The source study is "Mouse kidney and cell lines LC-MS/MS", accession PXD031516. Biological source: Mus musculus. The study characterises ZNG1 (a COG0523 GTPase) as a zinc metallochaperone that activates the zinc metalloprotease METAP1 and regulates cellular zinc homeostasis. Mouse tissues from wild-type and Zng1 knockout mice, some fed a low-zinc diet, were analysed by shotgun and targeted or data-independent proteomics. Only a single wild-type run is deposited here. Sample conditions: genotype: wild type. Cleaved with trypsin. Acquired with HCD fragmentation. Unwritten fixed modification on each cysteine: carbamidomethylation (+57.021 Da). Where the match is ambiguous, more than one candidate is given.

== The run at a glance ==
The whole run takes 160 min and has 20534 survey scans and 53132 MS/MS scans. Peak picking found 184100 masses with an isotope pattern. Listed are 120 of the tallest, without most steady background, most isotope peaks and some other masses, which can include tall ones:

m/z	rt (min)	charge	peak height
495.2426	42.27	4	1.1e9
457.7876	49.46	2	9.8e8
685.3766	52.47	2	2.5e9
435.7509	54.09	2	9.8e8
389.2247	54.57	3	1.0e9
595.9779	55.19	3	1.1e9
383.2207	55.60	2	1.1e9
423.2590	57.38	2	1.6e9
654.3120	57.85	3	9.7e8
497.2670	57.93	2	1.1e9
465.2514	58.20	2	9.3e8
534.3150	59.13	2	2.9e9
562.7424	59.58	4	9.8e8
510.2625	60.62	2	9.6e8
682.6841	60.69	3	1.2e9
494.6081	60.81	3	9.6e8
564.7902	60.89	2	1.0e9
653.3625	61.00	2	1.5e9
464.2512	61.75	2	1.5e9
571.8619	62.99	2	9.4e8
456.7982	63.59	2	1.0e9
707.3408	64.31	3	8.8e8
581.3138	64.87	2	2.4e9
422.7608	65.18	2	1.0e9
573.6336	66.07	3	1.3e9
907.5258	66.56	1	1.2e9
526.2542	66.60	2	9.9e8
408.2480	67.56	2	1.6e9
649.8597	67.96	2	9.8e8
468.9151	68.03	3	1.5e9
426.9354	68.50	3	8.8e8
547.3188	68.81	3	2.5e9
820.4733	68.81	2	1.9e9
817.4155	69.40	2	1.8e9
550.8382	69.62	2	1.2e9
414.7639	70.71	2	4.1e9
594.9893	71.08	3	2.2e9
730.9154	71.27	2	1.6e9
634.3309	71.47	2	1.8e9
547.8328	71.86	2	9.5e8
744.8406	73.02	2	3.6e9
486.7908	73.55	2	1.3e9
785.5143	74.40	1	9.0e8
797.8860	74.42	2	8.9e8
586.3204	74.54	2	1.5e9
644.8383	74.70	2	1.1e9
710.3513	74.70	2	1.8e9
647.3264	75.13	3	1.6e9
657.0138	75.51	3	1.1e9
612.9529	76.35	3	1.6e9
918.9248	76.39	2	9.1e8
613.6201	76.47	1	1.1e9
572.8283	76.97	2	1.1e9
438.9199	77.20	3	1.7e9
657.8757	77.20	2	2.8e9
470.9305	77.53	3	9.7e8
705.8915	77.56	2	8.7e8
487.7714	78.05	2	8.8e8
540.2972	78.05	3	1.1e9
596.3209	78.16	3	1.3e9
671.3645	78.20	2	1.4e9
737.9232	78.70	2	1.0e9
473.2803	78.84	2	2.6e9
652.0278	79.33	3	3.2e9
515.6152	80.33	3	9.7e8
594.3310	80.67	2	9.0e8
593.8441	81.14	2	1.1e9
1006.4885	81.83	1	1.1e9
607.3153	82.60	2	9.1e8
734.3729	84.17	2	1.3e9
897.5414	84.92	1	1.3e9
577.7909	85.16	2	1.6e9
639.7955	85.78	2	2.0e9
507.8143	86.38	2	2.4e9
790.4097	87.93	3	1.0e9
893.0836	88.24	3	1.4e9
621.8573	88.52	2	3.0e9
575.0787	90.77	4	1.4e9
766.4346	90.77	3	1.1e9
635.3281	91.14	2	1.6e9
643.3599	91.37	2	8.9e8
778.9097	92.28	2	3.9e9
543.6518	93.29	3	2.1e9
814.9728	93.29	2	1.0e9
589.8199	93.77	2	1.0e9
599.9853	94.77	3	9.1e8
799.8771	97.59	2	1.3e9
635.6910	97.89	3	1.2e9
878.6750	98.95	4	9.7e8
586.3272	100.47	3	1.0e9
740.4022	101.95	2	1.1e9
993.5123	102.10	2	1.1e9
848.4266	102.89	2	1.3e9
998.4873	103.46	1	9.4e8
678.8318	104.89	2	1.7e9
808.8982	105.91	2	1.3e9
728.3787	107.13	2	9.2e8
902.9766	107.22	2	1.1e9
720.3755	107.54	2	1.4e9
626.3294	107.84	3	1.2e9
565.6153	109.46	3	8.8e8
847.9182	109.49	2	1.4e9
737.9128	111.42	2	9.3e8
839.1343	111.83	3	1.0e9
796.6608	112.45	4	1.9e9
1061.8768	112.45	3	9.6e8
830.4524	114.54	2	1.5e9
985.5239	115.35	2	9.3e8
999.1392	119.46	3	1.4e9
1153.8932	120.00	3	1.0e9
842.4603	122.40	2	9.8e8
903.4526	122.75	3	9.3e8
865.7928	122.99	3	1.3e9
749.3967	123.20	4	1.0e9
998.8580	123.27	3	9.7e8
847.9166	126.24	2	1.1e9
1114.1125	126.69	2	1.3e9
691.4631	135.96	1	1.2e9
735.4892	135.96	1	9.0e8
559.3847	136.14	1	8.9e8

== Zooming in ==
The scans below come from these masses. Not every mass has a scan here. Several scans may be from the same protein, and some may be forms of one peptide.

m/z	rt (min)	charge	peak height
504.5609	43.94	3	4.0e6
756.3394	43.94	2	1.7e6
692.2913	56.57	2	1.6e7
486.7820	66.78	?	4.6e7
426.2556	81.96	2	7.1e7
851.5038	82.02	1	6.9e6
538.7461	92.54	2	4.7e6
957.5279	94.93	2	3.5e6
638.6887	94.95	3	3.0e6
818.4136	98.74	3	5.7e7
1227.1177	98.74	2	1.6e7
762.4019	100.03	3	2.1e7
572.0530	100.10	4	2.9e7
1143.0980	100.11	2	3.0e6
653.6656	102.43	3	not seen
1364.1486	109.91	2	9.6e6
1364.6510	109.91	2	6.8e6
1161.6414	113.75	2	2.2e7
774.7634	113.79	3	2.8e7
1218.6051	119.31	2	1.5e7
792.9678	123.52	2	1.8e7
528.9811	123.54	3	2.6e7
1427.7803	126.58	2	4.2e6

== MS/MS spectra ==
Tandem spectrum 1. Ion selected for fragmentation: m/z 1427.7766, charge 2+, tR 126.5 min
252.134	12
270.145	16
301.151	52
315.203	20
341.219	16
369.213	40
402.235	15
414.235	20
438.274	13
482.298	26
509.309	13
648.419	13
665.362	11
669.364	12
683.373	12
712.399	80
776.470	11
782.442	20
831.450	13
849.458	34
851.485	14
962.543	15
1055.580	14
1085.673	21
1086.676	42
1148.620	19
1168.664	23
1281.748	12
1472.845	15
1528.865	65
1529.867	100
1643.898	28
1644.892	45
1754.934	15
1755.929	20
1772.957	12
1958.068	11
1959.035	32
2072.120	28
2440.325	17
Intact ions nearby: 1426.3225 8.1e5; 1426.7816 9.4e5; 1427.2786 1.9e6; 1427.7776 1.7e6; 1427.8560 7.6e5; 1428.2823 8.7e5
Fragment assignments:
| m/z | ion |
|---|---|
| 315.203 | y3+ |
| 402.235 | y4+ |
| 712.399 | y7+ |
| 849.458 | y8+ |
| 962.543 | y9+ |
| 1148.620 | y10+ |
| 1528.865 | y14+ |
| 1643.898 | y15+ |
| 301.151 | b3+ |
| 414.235 | b4+ |
| 683.373 | b7+ |
| 782.442 | b8+ |
| 831.450 | y8-H2O+ |
| 1754.934 | y16-NH3+ |
| 665.362 | b7-H2O+ |
| 252.134 | int(PTA-H2O) |
| 270.145 | int(PTA) |
| 369.213 | int(PTAV) |
| 482.298 | int(PTAVL) |
| 1529.867 | y14+ isotope |
| 1644.892 | y15+ isotope |
| 1755.929 | y16-NH3+ isotope |
Candidate: TAQLPTAVLWQN(deam)GPLLWIHPNVSPAK at M+2
P(correct): 0.90

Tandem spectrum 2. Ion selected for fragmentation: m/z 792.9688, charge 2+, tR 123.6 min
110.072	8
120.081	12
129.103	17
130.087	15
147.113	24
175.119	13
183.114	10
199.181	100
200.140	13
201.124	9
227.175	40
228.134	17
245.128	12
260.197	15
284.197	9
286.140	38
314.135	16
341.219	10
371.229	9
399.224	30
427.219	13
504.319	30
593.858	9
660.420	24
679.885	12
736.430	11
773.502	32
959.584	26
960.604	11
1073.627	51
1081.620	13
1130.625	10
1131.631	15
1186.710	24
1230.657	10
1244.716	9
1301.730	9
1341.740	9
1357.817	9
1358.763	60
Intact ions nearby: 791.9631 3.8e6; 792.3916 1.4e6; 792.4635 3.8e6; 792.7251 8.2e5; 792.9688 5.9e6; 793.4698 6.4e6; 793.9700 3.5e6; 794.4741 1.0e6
Fragment assignments:
| m/z | ion |
|---|---|
| 147.113 | y1+ |
| 260.197 | y2+ |
| 504.319 | y4+ |
| 660.420 | y5+ |
| 773.502 | y6+ |
| 959.584 | y7+ |
| 1073.627 | y8+ |
| 1186.710 | y9+ |
| 593.858 | y9++ |
| 1301.730 | y10+ |
| 1358.763 | y11+ |
| 679.885 | y11++ |
| 736.430 | y12++ |
| 227.175 | b2+ |
| 284.197 | b3+ |
| 399.224 | b4+ |
| 1081.620 | b9+ |
| 129.103 | y1-H2O+ |
| 130.087 | y1-NH3+ |
| 1341.740 | y11-NH3+ |
| 199.181 | a2+ |
| 371.229 | a4+ |
| 200.140 | int(IN-CO) |
| 228.134 | int(IN) |
| 245.128 | int(PF) |
| 286.140 | int(LGD) |
| 120.081 | immonium F |
Candidate: LLGDINWLRPFLK
P(correct): 0.99

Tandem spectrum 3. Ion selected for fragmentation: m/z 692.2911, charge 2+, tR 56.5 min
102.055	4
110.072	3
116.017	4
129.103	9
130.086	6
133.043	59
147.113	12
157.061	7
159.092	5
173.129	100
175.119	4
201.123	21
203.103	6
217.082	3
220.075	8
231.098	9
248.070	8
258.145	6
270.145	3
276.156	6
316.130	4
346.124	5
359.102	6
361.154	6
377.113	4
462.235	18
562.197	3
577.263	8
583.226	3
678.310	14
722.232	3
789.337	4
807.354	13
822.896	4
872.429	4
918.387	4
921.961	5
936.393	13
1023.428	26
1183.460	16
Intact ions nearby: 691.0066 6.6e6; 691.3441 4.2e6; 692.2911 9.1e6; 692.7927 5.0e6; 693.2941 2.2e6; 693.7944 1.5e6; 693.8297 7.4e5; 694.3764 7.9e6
Fragment assignments:
| m/z | ion |
|---|---|
| 147.113 | y1+ |
| 276.156 | y2+ |
| 462.235 | y3+ |
| 577.263 | y4+ |
| 678.310 | y5+ |
| 807.354 | y6+ |
| 936.393 | y7+ |
| 1023.428 | y8+ |
| 1183.460 | y9+ |
| 201.123 | b2+ |
| 361.154 | b3+ |
| 129.103 | y1-H2O+ |
| 130.086 | y1-NH3+ |
| 258.145 | y2-H2O+ |
| 789.337 | y6-H2O+ |
| 918.387 | y7-H2O+ |
| 583.226 | y9-H2O++ |
| 173.129 | a2+ |
| 203.103 | int(ET-CO) |
| 217.082 | int(SE) |
| 220.075 | int(CS-CO) |
| 231.098 | int(ET) |
| 248.070 | int(CS) |
| 316.130 | int(WE) |
| 346.124 | int(SEE) |
| 359.102 | int(CSE-H2O) |
| 377.113 | int(CSE) |
| 102.055 | immonium E |
| 133.043 | immonium C(cam) |
| 159.092 | immonium W |
Candidate: SLCSEETDWEK
P(correct): 0.99

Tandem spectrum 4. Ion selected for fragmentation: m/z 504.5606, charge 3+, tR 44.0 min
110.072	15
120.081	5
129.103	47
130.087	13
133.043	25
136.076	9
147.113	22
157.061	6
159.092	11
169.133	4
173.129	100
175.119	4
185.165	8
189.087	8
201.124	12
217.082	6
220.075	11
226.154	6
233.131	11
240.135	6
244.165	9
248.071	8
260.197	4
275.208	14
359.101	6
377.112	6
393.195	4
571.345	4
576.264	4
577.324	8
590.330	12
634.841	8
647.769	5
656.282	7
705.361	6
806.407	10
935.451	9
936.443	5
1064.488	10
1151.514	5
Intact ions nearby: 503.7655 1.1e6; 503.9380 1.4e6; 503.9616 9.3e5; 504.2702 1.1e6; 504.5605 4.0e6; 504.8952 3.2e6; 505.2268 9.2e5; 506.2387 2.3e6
Relative to scan 3, the neutral mass is about 128.09 Da heavier. Recurring here: scan 3's b2+ and y1+. Shifted by that mass: that scan's y3+ to 590.330 (y4+ here), y4+ to 705.361 (y5+ here), y5+ to 806.407 (y6+ here), y6+ to 935.451 (y7+ here), y7+ to 1064.488 (y8+ here).
Fragment assignments:
| m/z | ion |
|---|---|
| 147.113 | y1+ |
| 275.208 | y2+ |
| 590.330 | y4+ |
| 705.361 | y5+ |
| 806.407 | y6+ |
| 935.451 | y7+ |
| 1064.488 | y8+ |
| 1151.514 | y9+ |
| 576.264 | y9++ |
| 656.282 | y10++ |
| 201.124 | b2+ |
| 129.103 | y1-H2O+ |
| 130.087 | y1-NH3+ |
| 647.769 | y10-NH3++ |
| 173.129 | a2+ |
| 189.087 | int(SE-CO) |
| 217.082 | int(SE) |
| 220.075 | int(CS-CO) |
| 248.071 | int(CS) |
| 359.101 | int(CSE-H2O) |
| 377.112 | int(CSE) |
| 133.043 | immonium C(cam) |
| 159.092 | immonium W |
Candidate: SLCSEETDWEKK
P(correct): 0.99

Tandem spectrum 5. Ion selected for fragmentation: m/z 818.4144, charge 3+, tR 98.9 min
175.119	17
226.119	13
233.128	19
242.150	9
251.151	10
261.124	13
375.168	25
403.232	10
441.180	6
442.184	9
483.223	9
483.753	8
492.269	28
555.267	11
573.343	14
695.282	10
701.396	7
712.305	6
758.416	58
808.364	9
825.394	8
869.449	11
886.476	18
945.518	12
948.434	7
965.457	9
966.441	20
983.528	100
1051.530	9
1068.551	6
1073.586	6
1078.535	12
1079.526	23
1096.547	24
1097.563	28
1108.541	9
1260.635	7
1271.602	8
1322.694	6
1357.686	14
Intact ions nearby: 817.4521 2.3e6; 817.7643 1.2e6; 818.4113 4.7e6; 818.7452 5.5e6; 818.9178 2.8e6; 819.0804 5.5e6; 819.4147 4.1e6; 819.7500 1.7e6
Fragment assignments:
| m/z | ion |
|---|---|
| 175.119 | y1+ |
| 403.232 | y3+ |
| 701.396 | y6+ |
| 758.416 | y7+ |
| 886.476 | y8+ |
| 983.528 | y9+ |
| 492.269 | y9++ |
| 1097.563 | y10+ |
| 1260.635 | y11+ |
| 1357.686 | y12+ |
| 712.305 | b6+ |
| 825.394 | b7+ |
| 1096.547 | b10+ |
| 869.449 | y8-NH3+ |
| 483.753 | y9-NH3++ |
| 695.282 | b6-NH3+ |
| 808.364 | b7-NH3+ |
| 965.457 | b9-H2O+ |
| 966.441 | b9-NH3+ |
| 1078.535 | b10-H2O+ |
| 1079.526 | b10-NH3+ |
| 1068.551 | a10+ |
| 226.119 | int(PQ) |
| 233.128 | int(PY-CO) |
| 251.151 | int(HL) |
| 261.124 | int(PY) |
| 375.168 | int(PYN) |
Candidate: QMDVTHLTGLPYNPQGQGIVER
P(correct): 0.99

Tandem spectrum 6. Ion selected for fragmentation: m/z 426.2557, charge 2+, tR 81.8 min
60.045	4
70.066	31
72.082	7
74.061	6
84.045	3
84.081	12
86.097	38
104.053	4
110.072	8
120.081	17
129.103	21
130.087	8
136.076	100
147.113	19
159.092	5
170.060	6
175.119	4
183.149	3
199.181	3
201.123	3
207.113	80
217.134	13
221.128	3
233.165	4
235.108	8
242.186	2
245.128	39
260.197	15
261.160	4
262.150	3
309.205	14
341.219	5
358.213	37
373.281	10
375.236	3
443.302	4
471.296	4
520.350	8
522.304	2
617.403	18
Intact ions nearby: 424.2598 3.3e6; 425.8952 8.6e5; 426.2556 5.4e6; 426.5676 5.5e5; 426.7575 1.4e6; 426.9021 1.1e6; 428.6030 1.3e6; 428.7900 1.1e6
Fragment assignments:
| m/z | ion |
|---|---|
| 147.113 | y1+ |
| 260.197 | y2+ |
| 373.281 | y3+ |
| 520.350 | y4+ |
| 617.403 | y5+ |
| 309.205 | y5++ |
| 235.108 | b2+ |
| 129.103 | y1-H2O+ |
| 130.087 | y1-NH3+ |
| 242.186 | y2-H2O+ |
| 207.113 | a2+ |
| 217.134 | int(PF-CO) |
| 233.165 | int(FL-CO) |
| 245.128 | int(PF) |
| 261.160 | int(FL) |
| 358.213 | int(PFL) |
| 471.296 | int(PFLL) |
| 70.066 | immonium P |
| 84.081 | immonium K-NH3 |
| 86.097 | immonium L/I |
| 120.081 | immonium F |
| 136.076 | immonium Y |
Candidate: AYPFLLK
P(correct): 0.99

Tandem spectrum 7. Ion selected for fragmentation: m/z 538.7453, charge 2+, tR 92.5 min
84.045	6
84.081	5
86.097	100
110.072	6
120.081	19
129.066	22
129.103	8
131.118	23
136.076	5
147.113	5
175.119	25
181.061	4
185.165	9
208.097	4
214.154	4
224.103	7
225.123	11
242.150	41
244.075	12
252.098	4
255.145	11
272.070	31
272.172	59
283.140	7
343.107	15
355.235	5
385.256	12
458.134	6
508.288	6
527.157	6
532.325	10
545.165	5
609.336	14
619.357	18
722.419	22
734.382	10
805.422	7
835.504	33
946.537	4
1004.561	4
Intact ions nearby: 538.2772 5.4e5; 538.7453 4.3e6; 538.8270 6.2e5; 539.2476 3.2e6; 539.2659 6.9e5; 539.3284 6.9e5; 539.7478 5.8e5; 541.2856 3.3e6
Fragment assignments:
| m/z | ion |
|---|---|
| 175.119 | y1+ |
| 272.172 | y2+ |
| 385.256 | y3+ |
| 532.325 | y4+ |
| 619.357 | y5+ |
| 734.382 | y6+ |
| 805.422 | y7+ |
| 272.070 | b2+ |
| 343.107 | b3+ |
| 458.134 | b4+ |
| 545.165 | b5+ |
| 255.145 | y2-NH3+ |
| 527.157 | b5-H2O+ |
| 84.045 | a1+ |
| 244.075 | a2+ |
| 86.097 | immonium L/I |
| 120.081 | immonium F |
Candidate: (pyro)-QCADSFIPR
P(correct): 0.99

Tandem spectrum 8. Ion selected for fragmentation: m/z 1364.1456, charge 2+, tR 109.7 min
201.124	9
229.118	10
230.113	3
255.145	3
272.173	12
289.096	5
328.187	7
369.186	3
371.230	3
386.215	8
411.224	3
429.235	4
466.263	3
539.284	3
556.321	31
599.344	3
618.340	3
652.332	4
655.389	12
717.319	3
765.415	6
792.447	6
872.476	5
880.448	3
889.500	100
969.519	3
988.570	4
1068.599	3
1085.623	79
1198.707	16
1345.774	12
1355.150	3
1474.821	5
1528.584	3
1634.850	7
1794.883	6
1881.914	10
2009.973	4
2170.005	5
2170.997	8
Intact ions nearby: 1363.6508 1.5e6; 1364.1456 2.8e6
Fragment assignments:
| m/z | ion |
|---|---|
| 272.173 | y2+ |
| 386.215 | y3+ |
| 556.321 | y5+ |
| 655.389 | y6+ |
| 792.447 | y7+ |
| 889.500 | y8+ |
| 988.570 | y9+ |
| 1085.623 | y10+ |
| 1198.707 | y11+ |
| 1345.774 | y12+ |
| 1474.821 | y13+ |
| 1634.850 | y14+ |
| 1794.883 | y15+ |
| 1881.914 | y16+ |
| 2009.973 | y17+ |
| 2170.005 | y18+ |
| 229.118 | b2+ |
| 328.187 | b3+ |
| 429.235 | b4+ |
| 717.319 | b6+ |
| 1528.584 | b12+ |
| 255.145 | y2-NH3+ |
| 369.186 | y3-NH3+ |
| 872.476 | y8-NH3+ |
| 1068.599 | y10-NH3+ |
| 411.224 | b4-H2O+ |
| 539.284 | b5-H2O+ |
| 201.124 | a2+ |
| 230.113 | int(TQ) |
| 289.096 | int(QC) |
| 618.340 | int(PHVGIN) |
| 2170.997 | y18+ isotope |
Candidate: DIVTQCQSCCEFLPVPHVGINPR at M+1
P(correct): 0.99

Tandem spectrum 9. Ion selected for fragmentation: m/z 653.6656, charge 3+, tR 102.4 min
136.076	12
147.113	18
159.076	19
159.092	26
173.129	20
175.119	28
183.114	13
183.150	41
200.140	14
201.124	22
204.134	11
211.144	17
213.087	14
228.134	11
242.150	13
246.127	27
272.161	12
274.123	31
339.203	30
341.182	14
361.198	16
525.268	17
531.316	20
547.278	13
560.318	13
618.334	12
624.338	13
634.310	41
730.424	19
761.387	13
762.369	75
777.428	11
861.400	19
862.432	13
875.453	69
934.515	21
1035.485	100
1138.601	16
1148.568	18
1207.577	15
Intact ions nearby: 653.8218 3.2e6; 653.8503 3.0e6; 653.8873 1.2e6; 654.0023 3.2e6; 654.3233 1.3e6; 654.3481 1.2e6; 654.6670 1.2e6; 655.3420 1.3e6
Fragment assignments:
| m/z | ion |
|---|---|
| 147.113 | y1+ |
| 204.134 | y2+ |
| 525.268 | y5+ |
| 624.338 | y6+ |
| 761.387 | y7+ |
| 1207.577 | y11+ |
| 211.144 | b2+ |
| 339.203 | b3+ |
| 183.150 | a2+ |
| 159.092 | immonium W |
Candidate: PLQVWQMDVTHVSSFGK
P(correct): 0.99

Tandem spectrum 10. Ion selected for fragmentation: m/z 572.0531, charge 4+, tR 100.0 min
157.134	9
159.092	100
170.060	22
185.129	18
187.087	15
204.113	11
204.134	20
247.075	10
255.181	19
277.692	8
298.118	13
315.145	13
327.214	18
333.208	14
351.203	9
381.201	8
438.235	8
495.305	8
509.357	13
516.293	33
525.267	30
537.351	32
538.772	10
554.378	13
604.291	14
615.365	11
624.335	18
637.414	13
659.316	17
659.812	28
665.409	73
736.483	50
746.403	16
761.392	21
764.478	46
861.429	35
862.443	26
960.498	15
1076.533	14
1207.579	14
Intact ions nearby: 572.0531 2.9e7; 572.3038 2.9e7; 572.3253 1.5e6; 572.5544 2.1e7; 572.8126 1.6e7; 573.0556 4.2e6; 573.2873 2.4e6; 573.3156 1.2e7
Against scan 9, this peptide measures about 326.21 Da heavier. Recurring here: that scan's y2+, y5+, y6+, y7+ and y11+. Shifted by that mass: scan 9's b2+ to 537.351 (b5+ here), b3+ to 665.409 (b6+ here).
Fragment assignments:
| m/z | ion |
|---|---|
| 204.134 | y2+ |
| 351.203 | y3+ |
| 438.235 | y4+ |
| 525.267 | y5+ |
| 624.335 | y6+ |
| 761.392 | y7+ |
| 381.201 | y7++ |
| 862.443 | y8+ |
| 1076.533 | y10+ |
| 538.772 | y10++ |
| 1207.579 | y11+ |
| 604.291 | y11++ |
| 327.214 | b3+ |
| 537.351 | b5+ |
| 665.409 | b6+ |
| 333.208 | b6++ |
| 764.478 | b7+ |
| 659.316 | y12-H2O++ |
| 659.812 | y12-NH3++ |
| 509.357 | a5+ |
| 637.414 | a6+ |
| 736.483 | a7+ |
| 247.075 | int(MD) |
| 315.145 | int(WQ) |
| 495.305 | int(RPLQ) |
| 159.092 | immonium W |
Candidate: GIRPLQVWQMDVTHVSSFGK
P(correct): 0.99

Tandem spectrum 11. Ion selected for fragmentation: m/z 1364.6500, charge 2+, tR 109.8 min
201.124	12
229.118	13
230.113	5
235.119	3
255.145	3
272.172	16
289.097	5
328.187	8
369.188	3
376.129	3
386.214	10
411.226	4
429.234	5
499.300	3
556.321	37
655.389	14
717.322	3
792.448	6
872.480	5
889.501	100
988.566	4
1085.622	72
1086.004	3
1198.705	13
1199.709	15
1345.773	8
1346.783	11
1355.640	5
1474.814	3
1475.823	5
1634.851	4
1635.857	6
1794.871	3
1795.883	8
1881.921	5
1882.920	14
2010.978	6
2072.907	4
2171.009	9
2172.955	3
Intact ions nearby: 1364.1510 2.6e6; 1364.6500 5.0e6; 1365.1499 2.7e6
Fragment assignments:
| m/z | ion |
|---|---|
| 272.172 | y2+ |
| 386.214 | y3+ |
| 499.300 | y4+ |
| 556.321 | y5+ |
| 655.389 | y6+ |
| 792.448 | y7+ |
| 889.501 | y8+ |
| 988.566 | y9+ |
| 1085.622 | y10+ |
| 1198.705 | y11+ |
| 1345.773 | y12+ |
| 1474.814 | y13+ |
| 1634.851 | y14+ |
| 1794.871 | y15+ |
| 1881.921 | y16+ |
| 229.118 | b2+ |
| 328.187 | b3+ |
| 429.234 | b4+ |
| 717.322 | b6+ |
| 255.145 | y2-NH3+ |
| 369.188 | y3-NH3+ |
| 872.480 | y8-NH3+ |
| 411.226 | b4-H2O+ |
| 201.124 | a2+ |
| 230.113 | int(TQ) |
| 235.119 | int(PH) |
| 289.097 | int(QC) |
| 376.129 | int(CQS) |
| 1199.709 | y11+ isotope |
| 1346.783 | y12+ isotope |
| 1475.823 | y13+ isotope |
| 1635.857 | y14+ isotope |
| 1795.883 | y15+ isotope |
| 1882.920 | y16+ isotope |
Candidate: DIVTQCQSCCEFLPVPHVGINPR at M+2
P(correct): 0.80
Also possible: DIVTQCQ(deam)SCCEFLPVPHVGINPR at M+1 0.15

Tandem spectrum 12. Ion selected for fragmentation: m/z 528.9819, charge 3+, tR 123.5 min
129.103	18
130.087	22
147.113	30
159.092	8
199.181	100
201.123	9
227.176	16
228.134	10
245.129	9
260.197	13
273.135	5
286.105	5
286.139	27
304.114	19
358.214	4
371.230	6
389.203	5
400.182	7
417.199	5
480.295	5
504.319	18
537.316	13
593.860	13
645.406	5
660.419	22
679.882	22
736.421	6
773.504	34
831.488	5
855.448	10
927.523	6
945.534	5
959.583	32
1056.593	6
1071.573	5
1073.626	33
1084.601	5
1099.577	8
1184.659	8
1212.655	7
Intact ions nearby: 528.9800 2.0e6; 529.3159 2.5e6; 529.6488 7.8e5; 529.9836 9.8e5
The same neutral mass as scan 2, at another charge and at about the same time. Shared peaks include scan 2's y4+, y5+, y6+, y7+, y8+, y9++, y11++ and y12++.
Fragment assignments:
| m/z | ion |
|---|---|
| 147.113 | y1+ |
| 260.197 | y2+ |
| 504.319 | y4+ |
| 660.419 | y5+ |
| 773.504 | y6+ |
| 959.583 | y7+ |
| 480.295 | y7++ |
| 1073.626 | y8+ |
| 537.316 | y8++ |
| 593.860 | y9++ |
| 679.882 | y11++ |
| 736.421 | y12++ |
| 227.176 | b2+ |
| 129.103 | y1-H2O+ |
| 130.087 | y1-NH3+ |
| 1056.593 | y8-NH3+ |
| 199.181 | a2+ |
| 228.134 | int(IN) |
| 245.129 | int(PF) |
| 286.139 | int(LGD) |
| 358.214 | int(PFL) |
| 400.182 | int(GDIN) |
| 159.092 | immonium W |
Candidate: LLGDINWLRPFLK
P(correct): 0.99

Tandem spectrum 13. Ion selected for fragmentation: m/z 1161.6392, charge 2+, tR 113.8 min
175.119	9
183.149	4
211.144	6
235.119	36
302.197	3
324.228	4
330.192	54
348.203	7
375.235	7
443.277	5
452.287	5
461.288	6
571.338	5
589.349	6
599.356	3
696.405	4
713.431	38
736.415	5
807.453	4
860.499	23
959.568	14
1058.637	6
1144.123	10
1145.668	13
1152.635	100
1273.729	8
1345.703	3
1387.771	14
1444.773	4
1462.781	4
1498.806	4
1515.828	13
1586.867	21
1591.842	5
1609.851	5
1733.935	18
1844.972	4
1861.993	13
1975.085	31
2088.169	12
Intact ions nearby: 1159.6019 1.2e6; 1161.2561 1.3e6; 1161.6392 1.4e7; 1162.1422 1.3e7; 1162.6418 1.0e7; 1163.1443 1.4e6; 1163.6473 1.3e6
Fragment assignments:
| m/z | ion |
|---|---|
| 175.119 | y1+ |
| 375.235 | y3+ |
| 713.431 | y6+ |
| 860.499 | y7+ |
| 959.568 | y8+ |
| 1058.637 | y9+ |
| 1145.668 | y10+ |
| 1273.729 | y11+ |
| 1387.771 | y12+ |
| 1515.828 | y13+ |
| 1586.867 | y14+ |
| 1733.935 | y15+ |
| 1861.993 | y16+ |
| 1975.085 | y17+ |
| 2088.169 | y18+ |
| 235.119 | b2+ |
| 348.203 | b3+ |
| 461.288 | b4+ |
| 589.349 | b5+ |
| 736.415 | b6+ |
| 807.453 | b7+ |
| 1462.781 | b13+ |
| 1609.851 | b14+ |
| 599.356 | y5-NH3+ |
| 696.405 | y6-NH3+ |
| 1498.806 | y13-NH3+ |
| 1844.972 | y16-NH3+ |
| 330.192 | b3-H2O+ |
| 443.277 | b4-H2O+ |
| 571.338 | b5-H2O+ |
| 1345.703 | b12-H2O+ |
| 1444.773 | b13-H2O+ |
| 1591.842 | b14-H2O+ |
| 1152.635 | precursor-H2O++ |
| 183.149 | int(PI-CO) |
| 211.144 | int(PI) |
| 324.228 | int(PIL) |
| 452.287 | int(PILQ) |
Candidate: HPILQFAQNQSVVFPQITVR
P(correct): 0.99

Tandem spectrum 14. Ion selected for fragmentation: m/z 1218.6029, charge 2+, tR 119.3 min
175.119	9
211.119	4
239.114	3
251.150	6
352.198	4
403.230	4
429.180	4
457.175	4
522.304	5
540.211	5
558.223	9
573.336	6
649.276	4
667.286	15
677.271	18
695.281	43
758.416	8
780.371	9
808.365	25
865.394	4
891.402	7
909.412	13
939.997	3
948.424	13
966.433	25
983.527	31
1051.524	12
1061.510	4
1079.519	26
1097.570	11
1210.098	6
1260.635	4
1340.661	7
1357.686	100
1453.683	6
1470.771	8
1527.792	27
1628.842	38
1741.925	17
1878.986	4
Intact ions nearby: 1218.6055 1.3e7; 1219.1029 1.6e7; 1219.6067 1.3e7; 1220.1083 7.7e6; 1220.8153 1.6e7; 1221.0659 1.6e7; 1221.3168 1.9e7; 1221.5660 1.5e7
Compared with scan 5, the neutral mass is about 17.03 Da lighter. Shared peaks include scan 5's y1+, y3+, y7+, y9+, y10+, y11+ and y12+. Shifted by that mass: that scan's b6+ to 695.281, b7+ to 808.365, b10+ to 1079.519.
Fragment assignments:
| m/z | ion |
|---|---|
| 175.119 | y1+ |
| 403.230 | y3+ |
| 573.336 | y5+ |
| 758.416 | y7+ |
| 983.527 | y9+ |
| 1097.570 | y10+ |
| 1260.635 | y11+ |
| 1357.686 | y12+ |
| 1470.771 | y13+ |
| 1527.792 | y14+ |
| 1628.842 | y15+ |
| 1741.925 | y16+ |
| 1878.986 | y17+ |
| 939.997 | y17++ |
| 457.175 | b4+ |
| 558.223 | b5+ |
| 695.281 | b6+ |
| 808.365 | b7+ |
| 909.412 | b8+ |
| 966.433 | b9+ |
| 1079.519 | b10+ |
| 1453.683 | b13+ |
| 1340.661 | y12-NH3+ |
| 540.211 | b5-H2O+ |
| 677.271 | b6-H2O+ |
| 891.402 | b8-H2O+ |
| 948.424 | b9-H2O+ |
| 1061.510 | b10-H2O+ |
| 429.180 | a4+ |
| 667.286 | a6+ |
| 780.371 | a7+ |
| 1051.524 | a10+ |
| 1210.098 | precursor-NH3++ |
| 211.119 | int(TH-CO) |
| 239.114 | int(TH) |
| 251.150 | int(HL) |
| 352.198 | int(THL) |
Candidate: (pyro)-QMDVTHLTGLPYNPQGQGIVER
P(correct): 0.99

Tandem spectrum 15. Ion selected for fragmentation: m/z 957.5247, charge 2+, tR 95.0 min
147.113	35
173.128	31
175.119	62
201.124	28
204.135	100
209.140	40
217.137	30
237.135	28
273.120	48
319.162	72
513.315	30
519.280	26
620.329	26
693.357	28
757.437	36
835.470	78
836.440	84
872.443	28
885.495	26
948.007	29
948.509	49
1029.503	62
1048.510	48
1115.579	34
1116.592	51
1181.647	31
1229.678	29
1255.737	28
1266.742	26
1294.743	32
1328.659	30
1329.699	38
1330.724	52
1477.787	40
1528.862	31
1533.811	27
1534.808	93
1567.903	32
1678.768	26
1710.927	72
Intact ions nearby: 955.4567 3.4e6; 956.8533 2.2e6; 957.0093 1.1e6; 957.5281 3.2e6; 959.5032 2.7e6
Fragment assignments:
| m/z | ion |
|---|---|
| 147.113 | y1+ |
| 204.135 | y2+ |
| 319.162 | y3+ |
| 519.280 | y5+ |
| 620.329 | y6+ |
| 1255.737 | y12+ |
| 1528.862 | y14+ |
| 273.120 | b3+ |
| 872.443 | b8+ |
| 1181.647 | b11+ |
| 1294.743 | b12+ |
| 1710.927 | b16+ |
| 1266.742 | a12+ |
Candidate: SANICIGRPVLLTSLDGK
P(correct): 0.99

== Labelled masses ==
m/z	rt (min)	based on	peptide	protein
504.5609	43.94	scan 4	SLCSEETDWEKK	gag-pol
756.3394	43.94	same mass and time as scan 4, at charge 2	SLCSEETDWEKK	gag-pol
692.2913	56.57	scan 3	SLCSEETDWEK	gag-pol
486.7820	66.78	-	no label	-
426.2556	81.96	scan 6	AYPFLLK	gag-pol
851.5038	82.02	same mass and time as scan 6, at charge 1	AYPFLLK	gag-pol
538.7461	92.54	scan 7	(pyro)-QCADSFIPR	gag-pol
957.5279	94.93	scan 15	SANICIGRPVLLTSLDGK	Afg2a
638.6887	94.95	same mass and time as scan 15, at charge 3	SANICIGRPVLLTSLDGK	Afg2a
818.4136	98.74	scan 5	QMDVTHLTGLPYNPQGQGIVER	gag-pol
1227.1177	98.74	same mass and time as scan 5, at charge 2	QMDVTHLTGLPYNPQGQGIVER	gag-pol
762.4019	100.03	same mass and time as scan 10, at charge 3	GIRPLQVWQMDVTHVSSFGK	gag-pol
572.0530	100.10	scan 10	GIRPLQVWQMDVTHVSSFGK	gag-pol
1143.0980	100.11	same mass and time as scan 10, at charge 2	GIRPLQVWQMDVTHVSSFGK	gag-pol
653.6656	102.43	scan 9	PLQVWQMDVTHVSSFGK	gag-pol
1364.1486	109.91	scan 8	DIVTQCQSCCEFLPVPHVGINPR at M+1	gag-pol
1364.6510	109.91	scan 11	DIVTQCQSCCEFLPVPHVGINPR at M+2 (uncertain)	gag-pol
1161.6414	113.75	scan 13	HPILQFAQNQSVVFPQITVR	gag-pol
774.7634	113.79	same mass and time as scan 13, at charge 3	HPILQFAQNQSVVFPQITVR	gag-pol
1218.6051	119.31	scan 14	(pyro)-QMDVTHLTGLPYNPQGQGIVER	gag-pol
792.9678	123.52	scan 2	LLGDINWLRPFLK	gag-pol
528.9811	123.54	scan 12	LLGDINWLRPFLK	gag-pol
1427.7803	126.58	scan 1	TAQLPTAVLWQN(deam)GPLLWIHPNVSPAK at M+2	gag-pol

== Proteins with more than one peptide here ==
- Scans 1, 2, 3, 4, 5, 6, 7, 8, 9, 10, 11, 12, 13 and 14: 11 peptides of Putative gag-pol protein (gag-pol, Q1W5W7). These scans cover residues 104-115, 189-197, 379-385, 438-450, 511-536, 604-623, 792-834 and 898-919 of its 1067 residues.